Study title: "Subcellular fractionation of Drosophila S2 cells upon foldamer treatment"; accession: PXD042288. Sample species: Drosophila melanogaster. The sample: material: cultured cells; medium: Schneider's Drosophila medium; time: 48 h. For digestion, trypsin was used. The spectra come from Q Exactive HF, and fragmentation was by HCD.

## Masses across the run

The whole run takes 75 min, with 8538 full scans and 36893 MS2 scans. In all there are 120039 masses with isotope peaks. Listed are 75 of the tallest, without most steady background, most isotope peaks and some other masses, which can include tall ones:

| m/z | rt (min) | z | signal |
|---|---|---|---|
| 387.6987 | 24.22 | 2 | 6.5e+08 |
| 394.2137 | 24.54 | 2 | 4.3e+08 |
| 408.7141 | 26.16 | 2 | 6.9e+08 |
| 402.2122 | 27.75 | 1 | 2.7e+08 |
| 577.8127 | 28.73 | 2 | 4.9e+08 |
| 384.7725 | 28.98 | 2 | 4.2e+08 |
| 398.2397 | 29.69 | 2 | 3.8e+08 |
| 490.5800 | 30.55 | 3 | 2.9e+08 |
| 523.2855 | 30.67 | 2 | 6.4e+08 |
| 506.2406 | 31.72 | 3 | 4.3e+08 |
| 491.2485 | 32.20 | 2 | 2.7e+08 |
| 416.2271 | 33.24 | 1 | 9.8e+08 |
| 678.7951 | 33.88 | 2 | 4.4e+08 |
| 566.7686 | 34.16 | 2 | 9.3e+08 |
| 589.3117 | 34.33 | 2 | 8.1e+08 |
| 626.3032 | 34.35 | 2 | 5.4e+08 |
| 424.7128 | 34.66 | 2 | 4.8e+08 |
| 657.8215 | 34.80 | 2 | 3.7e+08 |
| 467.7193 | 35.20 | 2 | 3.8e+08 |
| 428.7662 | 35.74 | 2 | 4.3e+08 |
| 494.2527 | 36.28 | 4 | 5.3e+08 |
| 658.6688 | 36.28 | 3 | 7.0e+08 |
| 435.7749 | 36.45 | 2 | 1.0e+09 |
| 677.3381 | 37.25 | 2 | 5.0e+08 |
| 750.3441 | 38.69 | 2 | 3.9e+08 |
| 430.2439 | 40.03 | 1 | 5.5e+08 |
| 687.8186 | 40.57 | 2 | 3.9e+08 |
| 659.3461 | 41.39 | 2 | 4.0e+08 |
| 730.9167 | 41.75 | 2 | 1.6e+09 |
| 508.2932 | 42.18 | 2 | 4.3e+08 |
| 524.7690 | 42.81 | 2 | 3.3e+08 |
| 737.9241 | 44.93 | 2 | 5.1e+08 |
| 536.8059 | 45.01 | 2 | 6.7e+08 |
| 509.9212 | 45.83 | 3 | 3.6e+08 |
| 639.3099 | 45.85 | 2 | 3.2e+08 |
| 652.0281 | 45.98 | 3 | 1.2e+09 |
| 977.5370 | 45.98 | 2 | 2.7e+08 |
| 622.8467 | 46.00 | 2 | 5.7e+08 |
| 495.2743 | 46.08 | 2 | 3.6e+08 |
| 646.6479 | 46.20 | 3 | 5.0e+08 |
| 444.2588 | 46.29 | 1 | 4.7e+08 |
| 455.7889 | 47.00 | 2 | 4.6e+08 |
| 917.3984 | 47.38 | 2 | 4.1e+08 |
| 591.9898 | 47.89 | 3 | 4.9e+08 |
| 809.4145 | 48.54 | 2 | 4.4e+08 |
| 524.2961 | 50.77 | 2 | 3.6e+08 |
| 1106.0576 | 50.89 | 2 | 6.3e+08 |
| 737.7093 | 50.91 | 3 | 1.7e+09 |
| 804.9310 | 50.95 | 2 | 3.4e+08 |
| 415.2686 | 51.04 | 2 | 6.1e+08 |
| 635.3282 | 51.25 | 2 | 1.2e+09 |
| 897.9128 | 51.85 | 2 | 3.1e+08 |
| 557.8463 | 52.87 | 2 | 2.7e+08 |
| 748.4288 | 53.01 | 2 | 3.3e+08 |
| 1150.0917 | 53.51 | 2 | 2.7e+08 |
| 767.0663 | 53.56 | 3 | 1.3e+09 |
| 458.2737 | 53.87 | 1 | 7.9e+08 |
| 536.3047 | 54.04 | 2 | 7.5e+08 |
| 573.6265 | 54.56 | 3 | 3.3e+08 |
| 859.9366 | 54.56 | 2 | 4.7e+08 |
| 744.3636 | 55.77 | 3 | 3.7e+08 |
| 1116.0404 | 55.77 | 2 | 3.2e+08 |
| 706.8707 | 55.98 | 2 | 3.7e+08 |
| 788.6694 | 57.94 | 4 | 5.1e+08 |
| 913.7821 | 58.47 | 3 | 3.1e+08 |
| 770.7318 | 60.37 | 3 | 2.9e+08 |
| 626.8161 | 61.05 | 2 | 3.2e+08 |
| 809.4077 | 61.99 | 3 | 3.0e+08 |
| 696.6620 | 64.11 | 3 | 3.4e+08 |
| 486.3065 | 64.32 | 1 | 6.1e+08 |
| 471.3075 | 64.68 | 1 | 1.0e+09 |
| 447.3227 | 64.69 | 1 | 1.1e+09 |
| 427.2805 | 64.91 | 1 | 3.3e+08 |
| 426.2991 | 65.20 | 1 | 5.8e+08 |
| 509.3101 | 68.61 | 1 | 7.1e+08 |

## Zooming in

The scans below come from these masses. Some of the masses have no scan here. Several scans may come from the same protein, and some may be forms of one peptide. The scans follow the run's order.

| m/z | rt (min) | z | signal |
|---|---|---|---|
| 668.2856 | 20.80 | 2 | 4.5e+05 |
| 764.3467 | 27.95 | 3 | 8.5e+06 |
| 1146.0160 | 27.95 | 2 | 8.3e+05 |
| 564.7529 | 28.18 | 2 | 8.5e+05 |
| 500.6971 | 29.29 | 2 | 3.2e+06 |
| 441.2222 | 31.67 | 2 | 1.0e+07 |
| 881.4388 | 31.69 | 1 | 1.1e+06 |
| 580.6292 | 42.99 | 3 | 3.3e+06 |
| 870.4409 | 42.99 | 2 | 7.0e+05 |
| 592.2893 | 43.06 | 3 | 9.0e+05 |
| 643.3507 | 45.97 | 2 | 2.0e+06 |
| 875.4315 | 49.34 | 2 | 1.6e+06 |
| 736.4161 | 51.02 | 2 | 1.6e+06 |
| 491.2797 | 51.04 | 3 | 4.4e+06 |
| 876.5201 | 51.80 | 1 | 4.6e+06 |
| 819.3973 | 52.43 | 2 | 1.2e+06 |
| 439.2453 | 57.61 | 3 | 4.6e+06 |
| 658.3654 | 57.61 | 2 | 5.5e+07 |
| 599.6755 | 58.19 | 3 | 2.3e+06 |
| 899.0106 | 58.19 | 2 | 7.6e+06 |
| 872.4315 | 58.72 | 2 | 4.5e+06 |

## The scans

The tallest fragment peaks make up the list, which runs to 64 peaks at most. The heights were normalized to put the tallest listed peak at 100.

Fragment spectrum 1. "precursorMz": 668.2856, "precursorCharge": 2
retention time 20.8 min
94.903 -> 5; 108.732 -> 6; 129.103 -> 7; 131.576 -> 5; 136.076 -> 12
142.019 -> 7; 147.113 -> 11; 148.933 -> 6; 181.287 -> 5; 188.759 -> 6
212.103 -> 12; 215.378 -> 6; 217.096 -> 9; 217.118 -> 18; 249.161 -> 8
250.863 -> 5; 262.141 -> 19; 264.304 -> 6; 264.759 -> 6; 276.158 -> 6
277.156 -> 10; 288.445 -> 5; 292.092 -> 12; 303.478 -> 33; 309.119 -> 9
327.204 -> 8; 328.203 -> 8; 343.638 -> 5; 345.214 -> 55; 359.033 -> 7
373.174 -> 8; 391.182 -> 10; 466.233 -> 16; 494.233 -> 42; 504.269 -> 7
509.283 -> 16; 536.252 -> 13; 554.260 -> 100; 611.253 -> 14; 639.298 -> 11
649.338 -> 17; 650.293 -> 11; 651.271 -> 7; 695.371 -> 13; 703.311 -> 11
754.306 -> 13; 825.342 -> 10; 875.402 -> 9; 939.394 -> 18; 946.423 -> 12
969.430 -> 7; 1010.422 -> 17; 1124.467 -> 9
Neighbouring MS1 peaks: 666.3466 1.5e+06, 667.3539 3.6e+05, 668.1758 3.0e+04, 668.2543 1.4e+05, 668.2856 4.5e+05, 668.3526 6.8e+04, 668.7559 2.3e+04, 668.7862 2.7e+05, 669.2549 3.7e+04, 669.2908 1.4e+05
Candidate sequences:
1. NPNANADEM(+15.99)TSR, probability 0.90
From: type I protein arginine methyltransferase (Art1, Q9VGW7)
Peak annotations:
94.903 -> 5 [n/a]; 108.732 -> 6 [n/a]; 129.103 -> 7 [n/a]; 131.576 -> 5 [n/a]; 136.076 -> 12 [n/a]
142.019 -> 7 [n/a]; 147.113 -> 11 [n/a]; 148.933 -> 6 [n/a]; 181.287 -> 5 [n/a]; 188.759 -> 6 [n/a]
212.103 -> 12 [b2+]; 215.378 -> 6 [n/a]; 217.096 -> 9 [n/a]; 217.118 -> 18 [n/a]; 249.161 -> 8 [n/a]
250.863 -> 5 [n/a]; 262.141 -> 19 [n/a]; 264.304 -> 6 [n/a]; 264.759 -> 6 [n/a]; 276.158 -> 6 [n/a]
277.156 -> 10 [n/a]; 288.445 -> 5 [n/a]; 292.092 -> 12 [n/a]; 303.478 -> 33 [n/a]; 309.119 -> 9 [b3-NH3+]
327.204 -> 8 [n/a]; 328.203 -> 8 [n/a]; 343.638 -> 5 [n/a]; 345.214 -> 55 [n/a]; 359.033 -> 7 [n/a]
373.174 -> 8 [n/a]; 391.182 -> 10 [n/a]; 466.233 -> 16 [n/a]; 494.233 -> 42 [n/a]; 504.269 -> 7 [n/a]
509.283 -> 16 [n/a]; 536.252 -> 13 [n/a]; 554.260 -> 100 [n/a]; 611.253 -> 14 [n/a]; 639.298 -> 11 [n/a]
649.338 -> 17 [n/a]; 650.293 -> 11 [n/a]; 651.271 -> 7 [n/a]; 695.371 -> 13 [n/a]; 703.311 -> 11 [n/a]
754.306 -> 13 [y6+]; 825.342 -> 10 [y7+]; 875.402 -> 9 [n/a]; 939.394 -> 18 [y8+]; 946.423 -> 12 [y9-CH4SO+]
969.430 -> 7 [n/a]; 1010.422 -> 17 [y9+]; 1124.467 -> 9 [y10+]

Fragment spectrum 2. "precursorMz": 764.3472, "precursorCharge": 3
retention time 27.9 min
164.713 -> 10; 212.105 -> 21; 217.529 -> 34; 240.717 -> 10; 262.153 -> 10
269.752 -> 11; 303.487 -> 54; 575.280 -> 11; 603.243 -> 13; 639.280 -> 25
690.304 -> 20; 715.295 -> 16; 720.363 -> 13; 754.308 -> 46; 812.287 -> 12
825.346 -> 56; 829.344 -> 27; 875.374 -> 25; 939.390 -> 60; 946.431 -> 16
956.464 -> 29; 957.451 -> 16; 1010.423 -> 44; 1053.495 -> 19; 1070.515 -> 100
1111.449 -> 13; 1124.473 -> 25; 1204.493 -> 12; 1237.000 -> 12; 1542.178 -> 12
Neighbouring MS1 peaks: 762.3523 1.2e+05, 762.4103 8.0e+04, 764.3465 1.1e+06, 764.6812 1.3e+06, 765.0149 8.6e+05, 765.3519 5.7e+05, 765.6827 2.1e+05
Against scan 1, the neutral mass is about 955.46 Da heavier. The peaks in common include scan 1's y6+, y7+, y8+, y9+ and y10+.
Candidate sequences:
1. KLPAEGSTGDNPNANADEM(+15.99)TSR, probability 0.90
From: type I protein arginine methyltransferase (Art1, Q9VGW7)
Peak annotations:
164.713 -> 10 [n/a]; 212.105 -> 21 [int NP]; 217.529 -> 34 [n/a]; 240.717 -> 10 [n/a]; 262.153 -> 10 [y2+]
269.752 -> 11 [n/a]; 303.487 -> 54 [n/a]; 575.280 -> 11 [b12-H2O++]; 603.243 -> 13 [n/a]; 639.280 -> 25 [y5+]
690.304 -> 20 [y6-CH4SO+]; 715.295 -> 16 [n/a]; 720.363 -> 13 [n/a]; 754.308 -> 46 [y6+]; 812.287 -> 12 [n/a]
825.346 -> 56 [y7+]; 829.344 -> 27 [n/a]; 875.374 -> 25 [n/a]; 939.390 -> 60 [y8+]; 946.431 -> 16 [y9-CH4SO+]
956.464 -> 29 [b10+]; 957.451 -> 16 [n/a]; 1010.423 -> 44 [y9+]; 1053.495 -> 19 [b11-NH3+]; 1070.515 -> 100 [b11+]
1111.449 -> 13 [n/a]; 1124.473 -> 25 [y10+]; 1204.493 -> 12 [y11-NH3+]; 1237.000 -> 12 [n/a]; 1542.178 -> 12 [n/a]

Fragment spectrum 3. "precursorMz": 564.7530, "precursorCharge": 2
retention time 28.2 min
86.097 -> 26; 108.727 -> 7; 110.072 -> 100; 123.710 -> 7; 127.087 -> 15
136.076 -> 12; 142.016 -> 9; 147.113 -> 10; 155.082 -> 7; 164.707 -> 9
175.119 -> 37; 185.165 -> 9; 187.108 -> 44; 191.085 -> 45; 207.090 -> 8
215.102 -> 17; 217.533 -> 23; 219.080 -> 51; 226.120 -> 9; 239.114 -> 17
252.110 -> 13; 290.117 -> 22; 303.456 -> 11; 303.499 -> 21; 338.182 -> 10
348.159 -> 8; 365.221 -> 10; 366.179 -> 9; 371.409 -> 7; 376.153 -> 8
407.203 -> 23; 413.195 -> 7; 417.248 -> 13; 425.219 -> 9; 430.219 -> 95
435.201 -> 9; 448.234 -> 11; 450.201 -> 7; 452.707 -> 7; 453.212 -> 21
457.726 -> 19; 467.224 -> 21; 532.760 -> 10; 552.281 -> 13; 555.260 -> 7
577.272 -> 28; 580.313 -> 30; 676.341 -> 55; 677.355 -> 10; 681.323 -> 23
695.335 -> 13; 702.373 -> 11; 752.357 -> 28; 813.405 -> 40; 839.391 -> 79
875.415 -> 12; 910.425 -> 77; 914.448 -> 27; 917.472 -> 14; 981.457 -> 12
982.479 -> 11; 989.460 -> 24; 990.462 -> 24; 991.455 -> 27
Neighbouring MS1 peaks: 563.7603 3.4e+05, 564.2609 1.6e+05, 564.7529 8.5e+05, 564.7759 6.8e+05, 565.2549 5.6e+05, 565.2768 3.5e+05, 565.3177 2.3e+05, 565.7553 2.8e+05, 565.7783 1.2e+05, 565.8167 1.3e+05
Candidate sequences:
1. M(+15.99)AASGDIYER, probability 0.99
From: DNA replication licensing factor Mcm5 (Mcm5, Q9VGW6)
Peak annotations:
86.097 -> 26 [immonium L/I]; 108.727 -> 7 [n/a]; 110.072 -> 100 [n/a]; 123.710 -> 7 [n/a]; 127.087 -> 15 [n/a]
136.076 -> 12 [immonium Y]; 142.016 -> 9 [n/a]; 147.113 -> 10 [n/a]; 155.082 -> 7 [b2-CH4SO+]; 164.707 -> 9 [n/a]
175.119 -> 37 [y1+]; 185.165 -> 9 [n/a]; 187.108 -> 44 [n/a]; 191.085 -> 45 [a2+]; 207.090 -> 8 [n/a]
215.102 -> 17 [n/a]; 217.533 -> 23 [n/a]; 219.080 -> 51 [b2+]; 226.120 -> 9 [b3-CH4SO+]; 239.114 -> 17 [n/a]
252.110 -> 13 [n/a]; 290.117 -> 22 [b3+]; 303.456 -> 11 [n/a]; 303.499 -> 21 [n/a]; 338.182 -> 10 [n/a]
348.159 -> 8 [n/a]; 365.221 -> 10 [n/a]; 366.179 -> 9 [n/a]; 371.409 -> 7 [n/a]; 376.153 -> 8 [n/a]
407.203 -> 23 [n/a]; 413.195 -> 7 [n/a]; 417.248 -> 13 [n/a]; 425.219 -> 9 [n/a]; 430.219 -> 95 [n/a]
435.201 -> 9 [n/a]; 448.234 -> 11 [n/a]; 450.201 -> 7 [y3-NH3+]; 452.707 -> 7 [n/a]; 453.212 -> 21 [n/a]
457.726 -> 19 [n/a]; 467.224 -> 21 [y3+]; 532.760 -> 10 [n/a]; 552.281 -> 13 [n/a]; 555.260 -> 7 [n/a]
577.272 -> 28 [n/a]; 580.313 -> 30 [y4+]; 676.341 -> 55 [n/a]; 677.355 -> 10 [n/a]; 681.323 -> 23 [n/a]
695.335 -> 13 [y5+]; 702.373 -> 11 [n/a]; 752.357 -> 28 [y6+]; 813.405 -> 40 [n/a]; 839.391 -> 79 [y7+]
875.415 -> 12 [n/a]; 910.425 -> 77 [y8+]; 914.448 -> 27 [n/a]; 917.472 -> 14 [n/a]; 981.457 -> 12 [y9+]
982.479 -> 11 [n/a]; 989.460 -> 24 [n/a]; 990.462 -> 24 [n/a]; 991.455 -> 27 [n/a]

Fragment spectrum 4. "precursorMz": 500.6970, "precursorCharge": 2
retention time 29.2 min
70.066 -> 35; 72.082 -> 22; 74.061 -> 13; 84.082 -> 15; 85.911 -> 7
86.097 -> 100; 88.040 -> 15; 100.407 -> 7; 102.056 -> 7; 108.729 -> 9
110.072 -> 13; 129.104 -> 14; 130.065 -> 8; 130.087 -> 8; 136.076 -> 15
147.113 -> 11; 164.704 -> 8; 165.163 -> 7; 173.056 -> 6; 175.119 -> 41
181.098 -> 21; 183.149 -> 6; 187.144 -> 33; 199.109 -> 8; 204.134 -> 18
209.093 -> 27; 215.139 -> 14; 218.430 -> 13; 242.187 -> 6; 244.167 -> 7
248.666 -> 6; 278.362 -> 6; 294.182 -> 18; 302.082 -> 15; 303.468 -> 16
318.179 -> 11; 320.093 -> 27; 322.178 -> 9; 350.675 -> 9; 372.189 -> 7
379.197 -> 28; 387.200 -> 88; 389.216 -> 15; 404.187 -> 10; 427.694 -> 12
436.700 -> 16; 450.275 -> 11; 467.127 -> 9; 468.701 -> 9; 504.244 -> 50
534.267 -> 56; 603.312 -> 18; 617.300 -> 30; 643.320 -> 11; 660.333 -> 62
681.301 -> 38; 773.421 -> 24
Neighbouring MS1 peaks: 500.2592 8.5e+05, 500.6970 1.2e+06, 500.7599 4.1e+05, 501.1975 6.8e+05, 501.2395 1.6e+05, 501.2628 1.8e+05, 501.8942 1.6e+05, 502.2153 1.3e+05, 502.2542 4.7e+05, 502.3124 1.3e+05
Candidate sequences:
1. DGM(+15.99)M(+15.99)FPDR, probability 0.99
From: type I protein arginine methyltransferase (Art1, Q9VGW7)
Peak annotations:
70.066 -> 35 [immonium P]; 72.082 -> 22 [n/a]; 74.061 -> 13 [n/a]; 84.082 -> 15 [n/a]; 85.911 -> 7 [n/a]
86.097 -> 100 [n/a]; 88.040 -> 15 [a1+]; 100.407 -> 7 [n/a]; 102.056 -> 7 [n/a]; 108.729 -> 9 [n/a]
110.072 -> 13 [n/a]; 129.104 -> 14 [n/a]; 130.065 -> 8 [n/a]; 130.087 -> 8 [n/a]; 136.076 -> 15 [n/a]
147.113 -> 11 [n/a]; 164.704 -> 8 [n/a]; 165.163 -> 7 [n/a]; 173.056 -> 6 [b2+]; 175.119 -> 41 [y1+]
181.098 -> 21 [n/a]; 183.149 -> 6 [n/a]; 187.144 -> 33 [n/a]; 199.109 -> 8 [n/a]; 204.134 -> 18 [n/a]
209.093 -> 27 [n/a]; 215.139 -> 14 [n/a]; 218.430 -> 13 [n/a]; 242.187 -> 6 [n/a]; 244.167 -> 7 [n/a]
248.666 -> 6 [n/a]; 278.362 -> 6 [n/a]; 294.182 -> 18 [n/a]; 302.082 -> 15 [b3-H2O+]; 303.468 -> 16 [n/a]
318.179 -> 11 [n/a]; 320.093 -> 27 [b3+]; 322.178 -> 9 [n/a]; 350.675 -> 9 [n/a]; 372.189 -> 7 [n/a]
379.197 -> 28 [n/a]; 387.200 -> 88 [y3+]; 389.216 -> 15 [n/a]; 404.187 -> 10 [n/a]; 427.694 -> 12 [n/a]
436.700 -> 16 [n/a]; 450.275 -> 11 [n/a]; 467.127 -> 9 [b4+]; 468.701 -> 9 [parent-CH4SO++]; 504.244 -> 50 [n/a]
534.267 -> 56 [y4+]; 603.312 -> 18 [n/a]; 617.300 -> 30 [n/a]; 643.320 -> 11 [n/a]; 660.333 -> 62 [n/a]
681.301 -> 38 [y5+]; 773.421 -> 24 [n/a]
Looks chimeric with: EPLGVDANGK, charge 2, m/z 500.26; its peaks: y1+ at 147.113, y2+ at 204.134, y3+ at 318.179, y4+ at 389.216, y5+ at 504.244, y6+ at 603.312, y7+ at 660.333, y8+ at 773.421

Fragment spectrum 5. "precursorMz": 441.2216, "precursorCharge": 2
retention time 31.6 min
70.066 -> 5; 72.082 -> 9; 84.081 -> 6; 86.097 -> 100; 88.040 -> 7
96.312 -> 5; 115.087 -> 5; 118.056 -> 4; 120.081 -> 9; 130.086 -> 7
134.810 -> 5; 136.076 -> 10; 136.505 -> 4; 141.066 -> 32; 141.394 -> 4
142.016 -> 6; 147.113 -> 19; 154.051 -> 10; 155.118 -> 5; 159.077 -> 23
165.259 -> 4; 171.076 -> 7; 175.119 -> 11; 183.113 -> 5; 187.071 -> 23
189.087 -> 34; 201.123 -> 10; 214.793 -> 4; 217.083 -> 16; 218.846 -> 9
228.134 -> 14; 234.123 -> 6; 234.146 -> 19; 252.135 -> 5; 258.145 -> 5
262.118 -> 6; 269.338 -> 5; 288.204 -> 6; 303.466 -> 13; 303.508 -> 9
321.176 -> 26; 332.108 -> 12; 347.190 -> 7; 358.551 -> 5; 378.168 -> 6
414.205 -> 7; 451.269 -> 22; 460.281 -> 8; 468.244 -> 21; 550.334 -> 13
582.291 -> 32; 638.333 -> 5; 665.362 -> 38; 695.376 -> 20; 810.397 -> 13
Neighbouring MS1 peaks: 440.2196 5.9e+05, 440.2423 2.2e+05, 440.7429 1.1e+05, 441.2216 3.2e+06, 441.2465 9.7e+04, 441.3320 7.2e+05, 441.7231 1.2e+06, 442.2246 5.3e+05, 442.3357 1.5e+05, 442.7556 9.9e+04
Candidate sequences:
1. ADLNFSSK, probability 0.99
From: type I protein arginine methyltransferase (Art1, Q9VGW7)
Peak annotations:
70.066 -> 5 [n/a]; 72.082 -> 9 [n/a]; 84.081 -> 6 [immonium K-NH3]; 86.097 -> 100 [immonium L/I]; 88.040 -> 7 [immonium D]
96.312 -> 5 [n/a]; 115.087 -> 5 [n/a]; 118.056 -> 4 [n/a]; 120.081 -> 9 [immonium F]; 130.086 -> 7 [y1-NH3+]
134.810 -> 5 [n/a]; 136.076 -> 10 [n/a]; 136.505 -> 4 [n/a]; 141.066 -> 32 [n/a]; 141.394 -> 4 [n/a]
142.016 -> 6 [n/a]; 147.113 -> 19 [y1+]; 154.051 -> 10 [n/a]; 155.118 -> 5 [n/a]; 159.077 -> 23 [a2+]
165.259 -> 4 [n/a]; 171.076 -> 7 [n/a]; 175.119 -> 11 [n/a]; 183.113 -> 5 [n/a]; 187.071 -> 23 [b2+]
189.087 -> 34 [n/a]; 201.123 -> 10 [n/a]; 214.793 -> 4 [n/a]; 217.083 -> 16 [n/a]; 218.846 -> 9 [n/a]
228.134 -> 14 [int LN]; 234.123 -> 6 [int NF-CO]; 234.146 -> 19 [y2+]; 252.135 -> 5 [n/a]; 258.145 -> 5 [n/a]
262.118 -> 6 [int NF]; 269.338 -> 5 [n/a]; 288.204 -> 6 [n/a]; 303.466 -> 13 [n/a]; 303.508 -> 9 [n/a]
321.176 -> 26 [y3+]; 332.108 -> 12 [n/a]; 347.190 -> 7 [n/a]; 358.551 -> 5 [n/a]; 378.168 -> 6 [n/a]
414.205 -> 7 [b4+]; 451.269 -> 22 [n/a]; 460.281 -> 8 [n/a]; 468.244 -> 21 [y4+]; 550.334 -> 13 [n/a]
582.291 -> 32 [y5+]; 638.333 -> 5 [n/a]; 665.362 -> 38 [n/a]; 695.376 -> 20 [y6+]; 810.397 -> 13 [y7+]

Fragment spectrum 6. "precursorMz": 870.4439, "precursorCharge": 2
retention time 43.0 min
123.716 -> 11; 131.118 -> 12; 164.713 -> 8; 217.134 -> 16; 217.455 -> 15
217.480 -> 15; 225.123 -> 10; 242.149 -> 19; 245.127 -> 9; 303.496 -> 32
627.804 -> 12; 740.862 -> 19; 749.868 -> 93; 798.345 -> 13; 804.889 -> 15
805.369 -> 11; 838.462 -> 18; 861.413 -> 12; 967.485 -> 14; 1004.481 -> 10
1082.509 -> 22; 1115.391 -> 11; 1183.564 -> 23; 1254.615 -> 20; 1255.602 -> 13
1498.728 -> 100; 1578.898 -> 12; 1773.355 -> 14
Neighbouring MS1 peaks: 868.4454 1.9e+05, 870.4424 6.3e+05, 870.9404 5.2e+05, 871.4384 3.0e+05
Candidate sequences:
1. LQPFATDEHVNEALR, probability 0.90
From: DNA replication licensing factor Mcm5 (Mcm5, Q9VGW6)
Peak annotations:
123.716 -> 11 [n/a]; 131.118 -> 12 [n/a]; 164.713 -> 8 [n/a]; 217.134 -> 16 [int PF-CO]; 217.455 -> 15 [n/a]
217.480 -> 15 [n/a]; 225.123 -> 10 [b2-NH3+]; 242.149 -> 19 [b2+]; 245.127 -> 9 [int PF]; 303.496 -> 32 [n/a]
627.804 -> 12 [y11++]; 740.862 -> 19 [y13-H2O++]; 749.868 -> 93 [y13++]; 798.345 -> 13 [n/a]; 804.889 -> 15 [y14-H2O++]
805.369 -> 11 [y14-NH3++]; 838.462 -> 18 [y7+]; 861.413 -> 12 [n/a]; 967.485 -> 14 [y8+]; 1004.481 -> 10 [n/a]
1082.509 -> 22 [y9+]; 1115.391 -> 11 [n/a]; 1183.564 -> 23 [y10+]; 1254.615 -> 20 [y11+]; 1255.602 -> 13 [n/a]
1498.728 -> 100 [y13+]; 1578.898 -> 12 [n/a]; 1773.355 -> 14 [n/a]

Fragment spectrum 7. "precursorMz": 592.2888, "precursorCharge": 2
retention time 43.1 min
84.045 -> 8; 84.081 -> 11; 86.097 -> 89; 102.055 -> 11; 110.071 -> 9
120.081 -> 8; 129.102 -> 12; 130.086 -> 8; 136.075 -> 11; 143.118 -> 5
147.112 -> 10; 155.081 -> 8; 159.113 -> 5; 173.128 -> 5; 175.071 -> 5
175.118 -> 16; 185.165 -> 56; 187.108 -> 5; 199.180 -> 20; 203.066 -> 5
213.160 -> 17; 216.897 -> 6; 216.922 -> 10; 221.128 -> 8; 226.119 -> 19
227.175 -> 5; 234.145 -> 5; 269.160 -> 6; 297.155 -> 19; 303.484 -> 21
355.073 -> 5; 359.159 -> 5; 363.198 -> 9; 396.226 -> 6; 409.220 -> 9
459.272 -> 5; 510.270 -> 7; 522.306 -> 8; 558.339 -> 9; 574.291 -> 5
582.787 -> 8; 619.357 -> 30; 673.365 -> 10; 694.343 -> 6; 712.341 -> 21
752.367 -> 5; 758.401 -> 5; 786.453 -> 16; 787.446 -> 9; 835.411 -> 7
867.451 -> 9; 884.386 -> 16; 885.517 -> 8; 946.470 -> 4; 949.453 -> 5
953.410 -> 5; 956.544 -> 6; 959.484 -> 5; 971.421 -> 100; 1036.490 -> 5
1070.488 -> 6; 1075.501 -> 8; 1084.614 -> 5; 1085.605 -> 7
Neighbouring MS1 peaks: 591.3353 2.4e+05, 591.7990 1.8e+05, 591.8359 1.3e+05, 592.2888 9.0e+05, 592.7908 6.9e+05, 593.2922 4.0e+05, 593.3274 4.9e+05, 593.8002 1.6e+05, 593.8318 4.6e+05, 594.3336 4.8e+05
Candidate sequences:
1. QPASDYLSFR, probability 0.40
2. other, probability 0.60
From: Protein phosphatase 1 regulatory subunit (Gbs-70E, Q8SXW5), if the peptide is right
Peak annotations:
84.045 -> 8 [immonium Q-NH3]; 84.081 -> 11 [n/a]; 86.097 -> 89 [immonium L/I]; 102.055 -> 11 [n/a]; 110.071 -> 9 [n/a]
120.081 -> 8 [immonium F]; 129.102 -> 12 [n/a]; 130.086 -> 8 [n/a]; 136.075 -> 11 [immonium Y]; 143.118 -> 5 [n/a]
147.112 -> 10 [n/a]; 155.081 -> 8 [n/a]; 159.113 -> 5 [n/a]; 173.128 -> 5 [n/a]; 175.071 -> 5 [n/a]
175.118 -> 16 [y1+]; 185.165 -> 56 [n/a]; 187.108 -> 5 [n/a]; 199.180 -> 20 [n/a]; 203.066 -> 5 [n/a]
213.160 -> 17 [n/a]; 216.897 -> 6 [n/a]; 216.922 -> 10 [n/a]; 221.128 -> 8 [n/a]; 226.119 -> 19 [b2+]
227.175 -> 5 [n/a]; 234.145 -> 5 [n/a]; 269.160 -> 6 [a3+]; 297.155 -> 19 [b3+]; 303.484 -> 21 [n/a]
355.073 -> 5 [n/a]; 359.159 -> 5 [n/a]; 363.198 -> 9 [n/a]; 396.226 -> 6 [n/a]; 409.220 -> 9 [y3+]
459.272 -> 5 [n/a]; 510.270 -> 7 [n/a]; 522.306 -> 8 [y4+]; 558.339 -> 9 [n/a]; 574.291 -> 5 [n/a]
582.787 -> 8 [n/a]; 619.357 -> 30 [n/a]; 673.365 -> 10 [n/a]; 694.343 -> 6 [n/a]; 712.341 -> 21 [n/a]
752.367 -> 5 [n/a]; 758.401 -> 5 [n/a]; 786.453 -> 16 [n/a]; 787.446 -> 9 [n/a]; 835.411 -> 7 [n/a]
867.451 -> 9 [n/a]; 884.386 -> 16 [n/a]; 885.517 -> 8 [n/a]; 946.470 -> 4 [n/a]; 949.453 -> 5 [n/a]
953.410 -> 5 [n/a]; 956.544 -> 6 [n/a]; 959.484 -> 5 [n/a]; 971.421 -> 100 [n/a]; 1036.490 -> 5 [n/a]
1070.488 -> 6 [n/a]; 1075.501 -> 8 [n/a]; 1084.614 -> 5 [n/a]; 1085.605 -> 7 [n/a]

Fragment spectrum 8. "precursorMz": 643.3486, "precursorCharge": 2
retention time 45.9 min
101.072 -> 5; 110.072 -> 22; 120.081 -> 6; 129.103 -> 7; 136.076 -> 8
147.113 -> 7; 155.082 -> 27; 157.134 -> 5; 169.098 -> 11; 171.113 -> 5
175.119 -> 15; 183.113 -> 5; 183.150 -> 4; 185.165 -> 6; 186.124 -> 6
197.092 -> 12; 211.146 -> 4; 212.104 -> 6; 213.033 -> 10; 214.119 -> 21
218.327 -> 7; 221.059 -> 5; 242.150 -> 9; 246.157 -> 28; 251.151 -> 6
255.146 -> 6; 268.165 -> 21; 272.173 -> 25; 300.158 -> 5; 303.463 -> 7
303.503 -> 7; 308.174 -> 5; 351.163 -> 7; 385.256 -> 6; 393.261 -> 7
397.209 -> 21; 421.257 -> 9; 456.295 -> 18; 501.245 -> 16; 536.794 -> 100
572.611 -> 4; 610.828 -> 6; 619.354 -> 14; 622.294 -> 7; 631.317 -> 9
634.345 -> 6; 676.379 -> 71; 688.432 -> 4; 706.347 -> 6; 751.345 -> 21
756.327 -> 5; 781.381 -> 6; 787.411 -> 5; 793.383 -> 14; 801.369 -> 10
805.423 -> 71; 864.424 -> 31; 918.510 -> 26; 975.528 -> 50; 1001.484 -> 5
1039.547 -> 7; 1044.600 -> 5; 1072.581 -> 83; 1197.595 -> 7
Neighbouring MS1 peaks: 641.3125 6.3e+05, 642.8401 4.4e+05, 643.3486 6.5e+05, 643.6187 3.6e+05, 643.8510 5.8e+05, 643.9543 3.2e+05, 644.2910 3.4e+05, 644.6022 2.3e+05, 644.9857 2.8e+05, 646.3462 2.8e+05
Candidate sequences:
1. VNPGLEGYALPR, probability 0.99
From: DNA replication licensing factor Mcm5 (Mcm5, Q9VGW6)
Peak annotations:
101.072 -> 5 [n/a]; 110.072 -> 22 [n/a]; 120.081 -> 6 [n/a]; 129.103 -> 7 [n/a]; 136.076 -> 8 [immonium Y]
147.113 -> 7 [n/a]; 155.082 -> 27 [int PG]; 157.134 -> 5 [n/a]; 169.098 -> 11 [n/a]; 171.113 -> 5 [int GL]
175.119 -> 15 [y1+]; 183.113 -> 5 [n/a]; 183.150 -> 4 [int LP-CO]; 185.165 -> 6 [n/a]; 186.124 -> 6 [a2+]
197.092 -> 12 [b2-NH3+]; 211.146 -> 4 [int LP]; 212.104 -> 6 [int NP]; 213.033 -> 10 [n/a]; 214.119 -> 21 [b2+]
218.327 -> 7 [n/a]; 221.059 -> 5 [n/a]; 242.150 -> 9 [n/a]; 246.157 -> 28 [n/a]; 251.151 -> 6 [n/a]
255.146 -> 6 [y2-NH3+]; 268.165 -> 21 [int PGL]; 272.173 -> 25 [y2+]; 300.158 -> 5 [int GLE]; 303.463 -> 7 [n/a]
303.503 -> 7 [n/a]; 308.174 -> 5 [n/a]; 351.163 -> 7 [b4-NH3+]; 385.256 -> 6 [y3+]; 393.261 -> 7 [n/a]
397.209 -> 21 [int PGLE]; 421.257 -> 9 [n/a]; 456.295 -> 18 [y4+]; 501.245 -> 16 [n/a]; 536.794 -> 100 [y10++]
572.611 -> 4 [n/a]; 610.828 -> 6 [n/a]; 619.354 -> 14 [y5+]; 622.294 -> 7 [n/a]; 631.317 -> 9 [n/a]
634.345 -> 6 [parent-H2O++]; 676.379 -> 71 [y6+]; 688.432 -> 4 [n/a]; 706.347 -> 6 [n/a]; 751.345 -> 21 [n/a]
756.327 -> 5 [n/a]; 781.381 -> 6 [n/a]; 787.411 -> 5 [y7-H2O+]; 793.383 -> 14 [n/a]; 801.369 -> 10 [n/a]
805.423 -> 71 [y7+]; 864.424 -> 31 [n/a]; 918.510 -> 26 [y8+]; 975.528 -> 50 [y9+]; 1001.484 -> 5 [n/a]
1039.547 -> 7 [n/a]; 1044.600 -> 5 [n/a]; 1072.581 -> 83 [y10+]; 1197.595 -> 7 [n/a]

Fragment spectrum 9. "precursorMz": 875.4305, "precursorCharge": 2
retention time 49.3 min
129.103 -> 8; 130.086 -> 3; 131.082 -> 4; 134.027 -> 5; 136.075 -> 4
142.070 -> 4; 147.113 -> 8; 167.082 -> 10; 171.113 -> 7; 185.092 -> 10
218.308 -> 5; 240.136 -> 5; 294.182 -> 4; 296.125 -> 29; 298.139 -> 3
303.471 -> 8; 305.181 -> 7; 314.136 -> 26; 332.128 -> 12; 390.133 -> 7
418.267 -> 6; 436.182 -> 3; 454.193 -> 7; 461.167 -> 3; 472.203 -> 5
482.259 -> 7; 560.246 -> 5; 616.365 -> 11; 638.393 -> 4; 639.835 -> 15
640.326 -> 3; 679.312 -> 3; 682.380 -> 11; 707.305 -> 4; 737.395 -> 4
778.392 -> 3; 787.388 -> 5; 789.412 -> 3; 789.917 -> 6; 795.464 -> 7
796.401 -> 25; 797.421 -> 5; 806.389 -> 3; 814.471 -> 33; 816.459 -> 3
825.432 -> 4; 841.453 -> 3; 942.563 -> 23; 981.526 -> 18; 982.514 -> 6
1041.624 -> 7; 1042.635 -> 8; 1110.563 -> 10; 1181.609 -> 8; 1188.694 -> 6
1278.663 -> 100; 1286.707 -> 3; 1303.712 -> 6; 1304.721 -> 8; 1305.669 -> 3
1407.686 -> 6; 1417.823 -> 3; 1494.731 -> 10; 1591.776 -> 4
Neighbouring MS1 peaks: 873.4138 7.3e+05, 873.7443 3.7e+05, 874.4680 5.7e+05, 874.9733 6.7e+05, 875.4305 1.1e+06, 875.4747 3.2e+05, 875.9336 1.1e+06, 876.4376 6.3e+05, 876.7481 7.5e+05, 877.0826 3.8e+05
Candidate sequences:
1. SAPSEPAEGEISLSTFK, probability 0.99
From: DNA replication licensing factor Mcm5 (Mcm5, Q9VGW6)
Peak annotations:
129.103 -> 8 [y1-H2O+]; 130.086 -> 3 [y1-NH3+]; 131.082 -> 4 [a2+]; 134.027 -> 5 [n/a]; 136.075 -> 4 [n/a]
142.070 -> 4 [n/a]; 147.113 -> 8 [y1+]; 167.082 -> 10 [int PS-H2O]; 171.113 -> 7 [n/a]; 185.092 -> 10 [int PS]
218.308 -> 5 [n/a]; 240.136 -> 5 [n/a]; 294.182 -> 4 [y2+]; 296.125 -> 29 [int PSE-H2O]; 298.139 -> 3 [int EPA]
303.471 -> 8 [n/a]; 305.181 -> 7 [n/a]; 314.136 -> 26 [int PSE]; 332.128 -> 12 [n/a]; 390.133 -> 7 [n/a]
418.267 -> 6 [n/a]; 436.182 -> 3 [n/a]; 454.193 -> 7 [b5-H2O+]; 461.167 -> 3 [n/a]; 472.203 -> 5 [b5+]
482.259 -> 7 [y4+]; 560.246 -> 5 [n/a]; 616.365 -> 11 [n/a]; 638.393 -> 4 [n/a]; 639.835 -> 15 [y12++]
640.326 -> 3 [n/a]; 679.312 -> 3 [n/a]; 682.380 -> 11 [y6+]; 707.305 -> 4 [n/a]; 737.395 -> 4 [n/a]
778.392 -> 3 [n/a]; 787.388 -> 5 [y15-H2O++]; 789.412 -> 3 [n/a]; 789.917 -> 6 [n/a]; 795.464 -> 7 [y7+]
796.401 -> 25 [y15++]; 797.421 -> 5 [n/a]; 806.389 -> 3 [n/a]; 814.471 -> 33 [n/a]; 816.459 -> 3 [n/a]
825.432 -> 4 [n/a]; 841.453 -> 3 [n/a]; 942.563 -> 23 [n/a]; 981.526 -> 18 [y9+]; 982.514 -> 6 [n/a]
1041.624 -> 7 [n/a]; 1042.635 -> 8 [n/a]; 1110.563 -> 10 [y10+]; 1181.609 -> 8 [y11+]; 1188.694 -> 6 [n/a]
1278.663 -> 100 [y12+]; 1286.707 -> 3 [n/a]; 1303.712 -> 6 [n/a]; 1304.721 -> 8 [n/a]; 1305.669 -> 3 [n/a]
1407.686 -> 6 [y13+]; 1417.823 -> 3 [n/a]; 1494.731 -> 10 [y14+]; 1591.776 -> 4 [y15+]

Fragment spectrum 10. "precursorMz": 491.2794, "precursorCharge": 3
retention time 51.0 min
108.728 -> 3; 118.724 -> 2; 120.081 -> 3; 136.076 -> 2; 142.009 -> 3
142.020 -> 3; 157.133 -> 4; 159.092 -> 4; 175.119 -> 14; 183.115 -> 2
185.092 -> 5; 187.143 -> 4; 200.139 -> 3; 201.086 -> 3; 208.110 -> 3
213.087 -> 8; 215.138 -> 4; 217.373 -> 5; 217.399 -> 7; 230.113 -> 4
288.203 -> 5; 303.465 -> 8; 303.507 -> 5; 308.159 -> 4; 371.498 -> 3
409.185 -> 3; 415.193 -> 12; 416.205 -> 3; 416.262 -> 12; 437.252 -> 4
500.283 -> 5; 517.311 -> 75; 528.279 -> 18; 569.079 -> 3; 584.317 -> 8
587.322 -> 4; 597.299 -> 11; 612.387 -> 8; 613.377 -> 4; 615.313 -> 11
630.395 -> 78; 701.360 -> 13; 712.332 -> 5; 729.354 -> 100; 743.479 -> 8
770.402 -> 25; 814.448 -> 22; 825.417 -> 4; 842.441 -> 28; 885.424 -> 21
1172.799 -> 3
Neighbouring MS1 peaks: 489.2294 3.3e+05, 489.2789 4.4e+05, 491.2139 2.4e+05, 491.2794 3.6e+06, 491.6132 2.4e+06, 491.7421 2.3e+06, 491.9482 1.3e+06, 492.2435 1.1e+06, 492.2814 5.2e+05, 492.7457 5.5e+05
Candidate sequences:
1. REELSNILTQLR, probability 0.99
From: Large ribosomal subunit protein eL36 (RpL36, P49630)
Peak annotations:
108.728 -> 3 [n/a]; 118.724 -> 2 [n/a]; 120.081 -> 3 [n/a]; 136.076 -> 2 [n/a]; 142.009 -> 3 [n/a]
142.020 -> 3 [n/a]; 157.133 -> 4 [n/a]; 159.092 -> 4 [n/a]; 175.119 -> 14 [y1+]; 183.115 -> 2 [n/a]
185.092 -> 5 [n/a]; 187.143 -> 4 [int LT-CO]; 200.139 -> 3 [n/a]; 201.086 -> 3 [n/a]; 208.110 -> 3 [n/a]
213.087 -> 8 [n/a]; 215.138 -> 4 [int LT]; 217.373 -> 5 [n/a]; 217.399 -> 7 [n/a]; 230.113 -> 4 [int TQ]
288.203 -> 5 [y2+]; 303.465 -> 8 [n/a]; 303.507 -> 5 [n/a]; 308.159 -> 4 [b5++]; 371.498 -> 3 [n/a]
409.185 -> 3 [n/a]; 415.193 -> 12 [b3+]; 416.205 -> 3 [n/a]; 416.262 -> 12 [y3+]; 437.252 -> 4 [n/a]
500.283 -> 5 [y4-NH3+]; 517.311 -> 75 [y4+]; 528.279 -> 18 [b4+]; 569.079 -> 3 [n/a]; 584.317 -> 8 [n/a]
587.322 -> 4 [n/a]; 597.299 -> 11 [b5-H2O+]; 612.387 -> 8 [y5-H2O+]; 613.377 -> 4 [n/a]; 615.313 -> 11 [b5+]
630.395 -> 78 [y5+]; 701.360 -> 13 [a6+]; 712.332 -> 5 [b6-NH3+]; 729.354 -> 100 [b6+]; 743.479 -> 8 [y6+]
770.402 -> 25 [n/a]; 814.448 -> 22 [a7+]; 825.417 -> 4 [b7-NH3+]; 842.441 -> 28 [b7+]; 885.424 -> 21 [n/a]
1172.799 -> 3 [n/a]

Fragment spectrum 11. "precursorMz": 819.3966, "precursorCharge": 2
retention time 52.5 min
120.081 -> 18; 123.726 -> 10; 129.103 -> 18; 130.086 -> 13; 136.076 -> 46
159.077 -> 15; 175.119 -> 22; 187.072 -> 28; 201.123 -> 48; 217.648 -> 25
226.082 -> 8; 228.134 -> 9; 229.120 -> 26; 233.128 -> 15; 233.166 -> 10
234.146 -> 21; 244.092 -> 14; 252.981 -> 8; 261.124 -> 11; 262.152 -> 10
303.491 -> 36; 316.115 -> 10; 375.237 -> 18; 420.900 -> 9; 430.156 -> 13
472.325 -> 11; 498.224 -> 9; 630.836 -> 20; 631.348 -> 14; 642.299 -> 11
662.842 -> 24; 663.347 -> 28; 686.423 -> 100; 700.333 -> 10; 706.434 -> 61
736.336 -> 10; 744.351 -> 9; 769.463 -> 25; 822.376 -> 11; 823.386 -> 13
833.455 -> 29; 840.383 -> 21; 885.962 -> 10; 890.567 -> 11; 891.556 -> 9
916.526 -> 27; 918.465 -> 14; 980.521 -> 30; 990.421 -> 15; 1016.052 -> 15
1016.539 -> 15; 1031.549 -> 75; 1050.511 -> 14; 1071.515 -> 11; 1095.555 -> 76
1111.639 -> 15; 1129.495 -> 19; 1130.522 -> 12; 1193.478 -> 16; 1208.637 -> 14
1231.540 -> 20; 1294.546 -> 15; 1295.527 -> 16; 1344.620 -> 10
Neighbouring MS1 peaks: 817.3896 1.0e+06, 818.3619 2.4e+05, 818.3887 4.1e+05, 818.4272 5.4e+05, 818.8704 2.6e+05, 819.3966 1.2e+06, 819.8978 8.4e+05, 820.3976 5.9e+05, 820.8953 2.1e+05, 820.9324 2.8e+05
Candidate sequences:
1. GEENIDFM(+15.99)PTILSR, probability 0.99
From: DNA replication licensing factor Mcm5 (Mcm5, Q9VGW6)
Peak annotations:
120.081 -> 18 [immonium F]; 123.726 -> 10 [n/a]; 129.103 -> 18 [n/a]; 130.086 -> 13 [n/a]; 136.076 -> 46 [n/a]
159.077 -> 15 [a2+]; 175.119 -> 22 [y1+]; 187.072 -> 28 [b2+]; 201.123 -> 48 [n/a]; 217.648 -> 25 [n/a]
226.082 -> 8 [n/a]; 228.134 -> 9 [n/a]; 229.120 -> 26 [n/a]; 233.128 -> 15 [n/a]; 233.166 -> 10 [n/a]
234.146 -> 21 [n/a]; 244.092 -> 14 [n/a]; 252.981 -> 8 [n/a]; 261.124 -> 11 [n/a]; 262.152 -> 10 [y2+]
303.491 -> 36 [n/a]; 316.115 -> 10 [b3+]; 375.237 -> 18 [y3+]; 420.900 -> 9 [n/a]; 430.156 -> 13 [b4+]
472.325 -> 11 [n/a]; 498.224 -> 9 [n/a]; 630.836 -> 20 [n/a]; 631.348 -> 14 [n/a]; 642.299 -> 11 [n/a]
662.842 -> 24 [n/a]; 663.347 -> 28 [n/a]; 686.423 -> 100 [y6+]; 700.333 -> 10 [n/a]; 706.434 -> 61 [n/a]
736.336 -> 10 [n/a]; 744.351 -> 9 [n/a]; 769.463 -> 25 [y7-CH4SO+]; 822.376 -> 11 [n/a]; 823.386 -> 13 [n/a]
833.455 -> 29 [y7+]; 840.383 -> 21 [n/a]; 885.962 -> 10 [n/a]; 890.567 -> 11 [n/a]; 891.556 -> 9 [n/a]
916.526 -> 27 [y8-CH4SO+]; 918.465 -> 14 [n/a]; 980.521 -> 30 [y8+]; 990.421 -> 15 [n/a]; 1016.052 -> 15 [n/a]
1016.539 -> 15 [n/a]; 1031.549 -> 75 [n/a]; 1050.511 -> 14 [n/a]; 1071.515 -> 11 [n/a]; 1095.555 -> 76 [y9+]
1111.639 -> 15 [n/a]; 1129.495 -> 19 [n/a]; 1130.522 -> 12 [n/a]; 1193.478 -> 16 [n/a]; 1208.637 -> 14 [y10+]
1231.540 -> 20 [n/a]; 1294.546 -> 15 [n/a]; 1295.527 -> 16 [n/a]; 1344.620 -> 10 [n/a]

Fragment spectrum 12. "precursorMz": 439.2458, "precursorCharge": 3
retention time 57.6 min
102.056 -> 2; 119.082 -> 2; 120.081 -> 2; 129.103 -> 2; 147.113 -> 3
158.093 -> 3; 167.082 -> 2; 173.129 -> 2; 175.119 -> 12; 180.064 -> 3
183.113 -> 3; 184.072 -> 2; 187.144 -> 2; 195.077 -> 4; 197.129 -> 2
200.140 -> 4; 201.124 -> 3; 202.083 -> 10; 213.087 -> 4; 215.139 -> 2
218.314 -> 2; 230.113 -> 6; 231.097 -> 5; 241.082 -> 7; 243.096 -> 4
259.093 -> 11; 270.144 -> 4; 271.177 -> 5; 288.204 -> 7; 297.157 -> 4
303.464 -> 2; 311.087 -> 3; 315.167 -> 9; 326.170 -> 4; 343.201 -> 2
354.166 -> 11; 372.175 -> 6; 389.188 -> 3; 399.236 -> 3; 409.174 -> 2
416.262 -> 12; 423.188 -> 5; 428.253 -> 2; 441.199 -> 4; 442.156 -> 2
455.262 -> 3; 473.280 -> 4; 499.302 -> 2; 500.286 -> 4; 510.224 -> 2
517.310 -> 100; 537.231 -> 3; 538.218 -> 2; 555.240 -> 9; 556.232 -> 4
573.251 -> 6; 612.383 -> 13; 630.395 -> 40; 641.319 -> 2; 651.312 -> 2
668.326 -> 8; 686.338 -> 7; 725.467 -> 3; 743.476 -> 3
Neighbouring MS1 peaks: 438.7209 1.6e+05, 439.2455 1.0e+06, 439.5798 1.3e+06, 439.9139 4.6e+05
Relative to scan 10, this peptide measures about 156.10 Da lighter. Shared peaks include scan 10's y1+, y2+, y3+, y4+, y5+ and y6+. Shifted by that mass: scan 10's b3+ to 259.093 (b2+ here), b4+ to 372.175 (b3+ here), b6+ to 573.251 (b5+ here), b7+ to 686.338 (b6+ here).
Candidate sequences:
1. EELSNILTQLR, probability 0.99
From: Large ribosomal subunit protein eL36 (RpL36, P49630)
Peak annotations:
102.056 -> 2 [a1+]; 119.082 -> 2 [n/a]; 120.081 -> 2 [n/a]; 129.103 -> 2 [n/a]; 147.113 -> 3 [n/a]
158.093 -> 3 [y1-NH3+]; 167.082 -> 2 [n/a]; 173.129 -> 2 [int LS-CO]; 175.119 -> 12 [y1+]; 180.064 -> 3 [n/a]
183.113 -> 3 [int LS-H2O]; 184.072 -> 2 [int SN-H2O]; 187.144 -> 2 [int LT-CO]; 195.077 -> 4 [n/a]; 197.129 -> 2 [int LT-H2O]
200.140 -> 4 [n/a]; 201.124 -> 3 [int LS]; 202.083 -> 10 [int SN]; 213.087 -> 4 [n/a]; 215.139 -> 2 [int LT]
218.314 -> 2 [n/a]; 230.113 -> 6 [int TQ]; 231.097 -> 5 [a2+]; 241.082 -> 7 [b2-H2O+]; 243.096 -> 4 [n/a]
259.093 -> 11 [b2+]; 270.144 -> 4 [n/a]; 271.177 -> 5 [y2-NH3+]; 288.204 -> 7 [y2+]; 297.157 -> 4 [int LSN-H2O]
303.464 -> 2 [n/a]; 311.087 -> 3 [n/a]; 315.167 -> 9 [int LSN]; 326.170 -> 4 [n/a]; 343.201 -> 2 [int LTQ]
354.166 -> 11 [b3-H2O+]; 372.175 -> 6 [b3+]; 389.188 -> 3 [n/a]; 399.236 -> 3 [y3-NH3+]; 409.174 -> 2 [n/a]
416.262 -> 12 [y3+]; 423.188 -> 5 [n/a]; 428.253 -> 2 [int LSNI]; 441.199 -> 4 [b4-H2O+]; 442.156 -> 2 [n/a]
455.262 -> 3 [n/a]; 473.280 -> 4 [n/a]; 499.302 -> 2 [y4-H2O+]; 500.286 -> 4 [y4-NH3+]; 510.224 -> 2 [n/a]
517.310 -> 100 [y4+]; 537.231 -> 3 [n/a]; 538.218 -> 2 [n/a]; 555.240 -> 9 [b5-H2O+]; 556.232 -> 4 [n/a]
573.251 -> 6 [b5+]; 612.383 -> 13 [y5-H2O+]; 630.395 -> 40 [y5+]; 641.319 -> 2 [n/a]; 651.312 -> 2 [n/a]
668.326 -> 8 [b6-H2O+]; 686.338 -> 7 [b6+]; 725.467 -> 3 [y6-H2O+]; 743.476 -> 3 [y6+]

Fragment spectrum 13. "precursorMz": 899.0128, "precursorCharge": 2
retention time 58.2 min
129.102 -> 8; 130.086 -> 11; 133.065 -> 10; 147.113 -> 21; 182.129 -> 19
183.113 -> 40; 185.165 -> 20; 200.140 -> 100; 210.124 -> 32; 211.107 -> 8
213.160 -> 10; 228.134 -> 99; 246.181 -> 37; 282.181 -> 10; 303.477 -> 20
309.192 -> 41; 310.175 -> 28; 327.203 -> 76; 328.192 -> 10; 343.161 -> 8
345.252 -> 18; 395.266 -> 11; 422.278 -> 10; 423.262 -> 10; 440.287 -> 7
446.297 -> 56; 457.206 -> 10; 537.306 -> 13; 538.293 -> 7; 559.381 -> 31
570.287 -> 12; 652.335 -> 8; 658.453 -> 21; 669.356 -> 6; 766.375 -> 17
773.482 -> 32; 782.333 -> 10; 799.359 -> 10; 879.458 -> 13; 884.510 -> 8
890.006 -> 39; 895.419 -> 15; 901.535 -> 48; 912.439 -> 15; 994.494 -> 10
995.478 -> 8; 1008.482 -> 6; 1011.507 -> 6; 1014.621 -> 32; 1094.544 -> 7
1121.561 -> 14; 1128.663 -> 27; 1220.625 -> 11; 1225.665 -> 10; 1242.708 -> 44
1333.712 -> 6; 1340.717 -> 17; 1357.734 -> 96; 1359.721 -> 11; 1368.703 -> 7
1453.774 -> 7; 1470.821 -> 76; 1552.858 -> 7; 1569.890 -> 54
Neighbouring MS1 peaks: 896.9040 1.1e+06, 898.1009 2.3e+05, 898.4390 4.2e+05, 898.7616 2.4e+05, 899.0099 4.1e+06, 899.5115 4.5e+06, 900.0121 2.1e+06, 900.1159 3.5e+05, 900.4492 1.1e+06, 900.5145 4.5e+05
Candidate sequences:
1. QVVIDNNLQDVITVVK, probability 0.99
From: type I protein arginine methyltransferase (Art1, Q9VGW7)
Peak annotations:
129.102 -> 8 [y1-H2O+]; 130.086 -> 11 [y1-NH3+]; 133.065 -> 10 [n/a]; 147.113 -> 21 [y1+]; 182.129 -> 19 [n/a]
183.113 -> 40 [n/a]; 185.165 -> 20 [int VI-CO]; 200.140 -> 100 [a2+]; 210.124 -> 32 [b2-H2O+]; 211.107 -> 8 [b2-NH3+]
213.160 -> 10 [int VI]; 228.134 -> 99 [b2+]; 246.181 -> 37 [y2+]; 282.181 -> 10 [n/a]; 303.477 -> 20 [n/a]
309.192 -> 41 [b3-H2O+]; 310.175 -> 28 [b3-NH3+]; 327.203 -> 76 [b3+]; 328.192 -> 10 [n/a]; 343.161 -> 8 [int IDN]
345.252 -> 18 [y3+]; 395.266 -> 11 [n/a]; 422.278 -> 10 [b4-H2O+]; 423.262 -> 10 [b4-NH3+]; 440.287 -> 7 [b4+]
446.297 -> 56 [y4+]; 457.206 -> 10 [int IDNN]; 537.306 -> 13 [b5-H2O+]; 538.293 -> 7 [b5-NH3+]; 559.381 -> 31 [y5+]
570.287 -> 12 [n/a]; 652.335 -> 8 [b6-NH3+]; 658.453 -> 21 [y6+]; 669.356 -> 6 [b6+]; 766.375 -> 17 [b7-NH3+]
773.482 -> 32 [y7+]; 782.333 -> 10 [n/a]; 799.359 -> 10 [n/a]; 879.458 -> 13 [b8-NH3+]; 884.510 -> 8 [y8-NH3+]
890.006 -> 39 [parent-H2O++]; 895.419 -> 15 [n/a]; 901.535 -> 48 [y8+]; 912.439 -> 15 [n/a]; 994.494 -> 10 [n/a]
995.478 -> 8 [n/a]; 1008.482 -> 6 [n/a]; 1011.507 -> 6 [n/a]; 1014.621 -> 32 [y9+]; 1094.544 -> 7 [n/a]
1121.561 -> 14 [b10-H2O+]; 1128.663 -> 27 [y10+]; 1220.625 -> 11 [b11-H2O+]; 1225.665 -> 10 [n/a]; 1242.708 -> 44 [y11+]
1333.712 -> 6 [b12-H2O+]; 1340.717 -> 17 [y12-NH3+]; 1357.734 -> 96 [y12+]; 1359.721 -> 11 [n/a]; 1368.703 -> 7 [n/a]
1453.774 -> 7 [n/a]; 1470.821 -> 76 [y13+]; 1552.858 -> 7 [y14-NH3+]; 1569.890 -> 54 [y14+]

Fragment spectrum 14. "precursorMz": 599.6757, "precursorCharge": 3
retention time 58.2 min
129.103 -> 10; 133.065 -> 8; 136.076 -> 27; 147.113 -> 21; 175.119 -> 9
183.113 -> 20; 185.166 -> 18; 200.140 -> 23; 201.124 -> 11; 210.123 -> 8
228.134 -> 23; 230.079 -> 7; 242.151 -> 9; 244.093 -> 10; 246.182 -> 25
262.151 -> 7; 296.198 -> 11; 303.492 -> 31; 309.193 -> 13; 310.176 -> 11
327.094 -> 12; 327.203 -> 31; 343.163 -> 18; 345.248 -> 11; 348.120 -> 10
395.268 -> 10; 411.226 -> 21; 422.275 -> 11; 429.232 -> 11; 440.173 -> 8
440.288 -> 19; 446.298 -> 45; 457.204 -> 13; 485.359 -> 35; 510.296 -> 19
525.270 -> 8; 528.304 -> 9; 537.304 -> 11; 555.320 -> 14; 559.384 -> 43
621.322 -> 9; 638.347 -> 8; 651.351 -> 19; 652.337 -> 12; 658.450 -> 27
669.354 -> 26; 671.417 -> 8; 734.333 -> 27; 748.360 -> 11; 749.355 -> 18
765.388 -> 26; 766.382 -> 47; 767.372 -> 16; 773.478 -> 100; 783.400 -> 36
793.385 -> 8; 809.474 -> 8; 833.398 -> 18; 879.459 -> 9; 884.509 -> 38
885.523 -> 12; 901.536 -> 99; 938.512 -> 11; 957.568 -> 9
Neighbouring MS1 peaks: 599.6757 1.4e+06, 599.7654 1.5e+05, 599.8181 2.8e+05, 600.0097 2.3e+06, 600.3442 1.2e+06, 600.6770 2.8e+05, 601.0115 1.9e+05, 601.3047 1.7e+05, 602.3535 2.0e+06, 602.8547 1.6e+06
The same neutral mass as scan 13, in a different charge state and at about the same time. Recurring here: scan 13's y1+, y2+, y3+, y4+, y5+, y6+, y7+ and y8+.
Candidate sequences:
1. QVVIDNNLQDVITVVK, probability 0.99
From: type I protein arginine methyltransferase (Art1, Q9VGW7)
Peak annotations:
129.103 -> 10 [y1-H2O+]; 133.065 -> 8 [n/a]; 136.076 -> 27 [n/a]; 147.113 -> 21 [y1+]; 175.119 -> 9 [n/a]
183.113 -> 20 [int TV-H2O]; 185.166 -> 18 [n/a]; 200.140 -> 23 [a2+]; 201.124 -> 11 [int TV]; 210.123 -> 8 [b2-H2O+]
228.134 -> 23 [b2+]; 230.079 -> 7 [int DN]; 242.151 -> 9 [int LQ]; 244.093 -> 10 [int QD]; 246.182 -> 25 [y2+]
262.151 -> 7 [n/a]; 296.198 -> 11 [n/a]; 303.492 -> 31 [n/a]; 309.193 -> 13 [b3-H2O+]; 310.176 -> 11 [b3-NH3+]
327.094 -> 12 [n/a]; 327.203 -> 31 [b3+]; 343.163 -> 18 [int IDN]; 345.248 -> 11 [y3+]; 348.120 -> 10 [n/a]
395.268 -> 10 [n/a]; 411.226 -> 21 [n/a]; 422.275 -> 11 [b4-H2O+]; 429.232 -> 11 [int DVIT]; 440.173 -> 8 [n/a]
440.288 -> 19 [b4+]; 446.298 -> 45 [y4+]; 457.204 -> 13 [int IDNN]; 485.359 -> 35 [n/a]; 510.296 -> 19 [n/a]
525.270 -> 8 [n/a]; 528.304 -> 9 [n/a]; 537.304 -> 11 [b5-H2O+]; 555.320 -> 14 [b5+]; 559.384 -> 43 [y5+]
621.322 -> 9 [n/a]; 638.347 -> 8 [n/a]; 651.351 -> 19 [b6-H2O+]; 652.337 -> 12 [b6-NH3+]; 658.450 -> 27 [y6+]
669.354 -> 26 [b6+]; 671.417 -> 8 [n/a]; 734.333 -> 27 [n/a]; 748.360 -> 11 [n/a]; 749.355 -> 18 [n/a]
765.388 -> 26 [b7-H2O+]; 766.382 -> 47 [b7-NH3+]; 767.372 -> 16 [n/a]; 773.478 -> 100 [y7+]; 783.400 -> 36 [b7+]
793.385 -> 8 [n/a]; 809.474 -> 8 [n/a]; 833.398 -> 18 [n/a]; 879.459 -> 9 [b8-NH3+]; 884.509 -> 38 [y8-NH3+]
885.523 -> 12 [n/a]; 901.536 -> 99 [y8+]; 938.512 -> 11 [n/a]; 957.568 -> 9 [n/a]

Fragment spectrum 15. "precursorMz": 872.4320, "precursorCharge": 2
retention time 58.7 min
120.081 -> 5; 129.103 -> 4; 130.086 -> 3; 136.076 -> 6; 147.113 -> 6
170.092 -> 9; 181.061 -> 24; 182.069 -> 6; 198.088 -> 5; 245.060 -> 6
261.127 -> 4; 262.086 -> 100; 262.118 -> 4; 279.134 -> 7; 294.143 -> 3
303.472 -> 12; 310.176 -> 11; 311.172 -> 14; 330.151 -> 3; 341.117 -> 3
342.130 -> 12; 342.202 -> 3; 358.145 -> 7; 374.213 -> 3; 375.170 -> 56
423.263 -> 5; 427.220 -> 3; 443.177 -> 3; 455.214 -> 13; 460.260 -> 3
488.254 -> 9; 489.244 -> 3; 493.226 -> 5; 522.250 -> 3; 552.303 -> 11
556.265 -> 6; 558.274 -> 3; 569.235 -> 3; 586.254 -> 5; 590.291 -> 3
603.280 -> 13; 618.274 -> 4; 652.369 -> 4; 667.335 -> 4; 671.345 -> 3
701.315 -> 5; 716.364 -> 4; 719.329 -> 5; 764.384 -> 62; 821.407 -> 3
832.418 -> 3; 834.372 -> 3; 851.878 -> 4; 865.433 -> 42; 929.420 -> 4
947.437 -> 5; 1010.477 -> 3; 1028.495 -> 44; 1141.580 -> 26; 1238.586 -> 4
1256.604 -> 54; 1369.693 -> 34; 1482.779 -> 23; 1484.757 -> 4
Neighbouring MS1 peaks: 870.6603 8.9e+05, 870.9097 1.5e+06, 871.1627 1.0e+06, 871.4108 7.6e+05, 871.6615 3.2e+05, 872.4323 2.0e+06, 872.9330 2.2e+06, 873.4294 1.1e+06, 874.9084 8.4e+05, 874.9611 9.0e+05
Candidate sequences: no confident match

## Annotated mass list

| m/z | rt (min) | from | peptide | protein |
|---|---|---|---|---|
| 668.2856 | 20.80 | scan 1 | NPNANADEM(+15.99)TSR | Art1 |
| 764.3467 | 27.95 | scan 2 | KLPAEGSTGDNPNANADEM(+15.99)TSR | Art1 |
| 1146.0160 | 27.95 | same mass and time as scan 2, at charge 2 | KLPAEGSTGDNPNANADEM(+15.99)TSR | Art1 |
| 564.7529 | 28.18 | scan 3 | M(+15.99)AASGDIYER | Mcm5 |
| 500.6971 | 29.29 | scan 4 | DGM(+15.99)M(+15.99)FPDR | Art1 |
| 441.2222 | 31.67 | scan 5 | ADLNFSSK | Art1 |
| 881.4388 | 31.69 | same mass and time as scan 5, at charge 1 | ADLNFSSK | Art1 |
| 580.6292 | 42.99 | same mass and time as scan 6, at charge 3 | LQPFATDEHVNEALR | Mcm5 |
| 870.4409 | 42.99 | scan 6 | LQPFATDEHVNEALR | Mcm5 |
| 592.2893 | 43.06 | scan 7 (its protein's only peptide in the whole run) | QPASDYLSFR (only a guess) | Gbs-70E, if the peptide is right (rests on one peptide) |
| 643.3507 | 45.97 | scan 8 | VNPGLEGYALPR | Mcm5 |
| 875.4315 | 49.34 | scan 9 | SAPSEPAEGEISLSTFK | Mcm5 |
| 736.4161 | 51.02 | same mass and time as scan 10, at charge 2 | REELSNILTQLR | RpL36 |
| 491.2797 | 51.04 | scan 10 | REELSNILTQLR | RpL36 |
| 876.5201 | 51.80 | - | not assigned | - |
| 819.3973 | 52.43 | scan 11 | GEENIDFM(+15.99)PTILSR | Mcm5 |
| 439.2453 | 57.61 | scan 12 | EELSNILTQLR | RpL36 |
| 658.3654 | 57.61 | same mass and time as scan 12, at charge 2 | EELSNILTQLR | RpL36 |
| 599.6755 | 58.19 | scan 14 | QVVIDNNLQDVITVVK | Art1 |
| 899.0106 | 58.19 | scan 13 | QVVIDNNLQDVITVVK | Art1 |
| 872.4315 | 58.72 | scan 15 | not assigned | - |

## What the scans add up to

- Scans 1, 2, 4, 5, 13 and 14: 5 peptides of type I protein arginine methyltransferase (Art1, Q9VGW7). These scans cover residues 32-53, 131-146, 193-200 and 268-275 of its 376 residues.
- Scans 3, 6, 8, 9 and 11: 5 peptides of DNA replication licensing factor Mcm5 (Mcm5, Q9VGW6). These scans cover residues 179-190, 322-331, 497-510, 543-559 and 627-641 of its 733 residues.
- Scans 10 and 12: 2 peptides of Large ribosomal subunit protein eL36 (RpL36, P49630). These scans cover residues 97-108 of its 115 residues.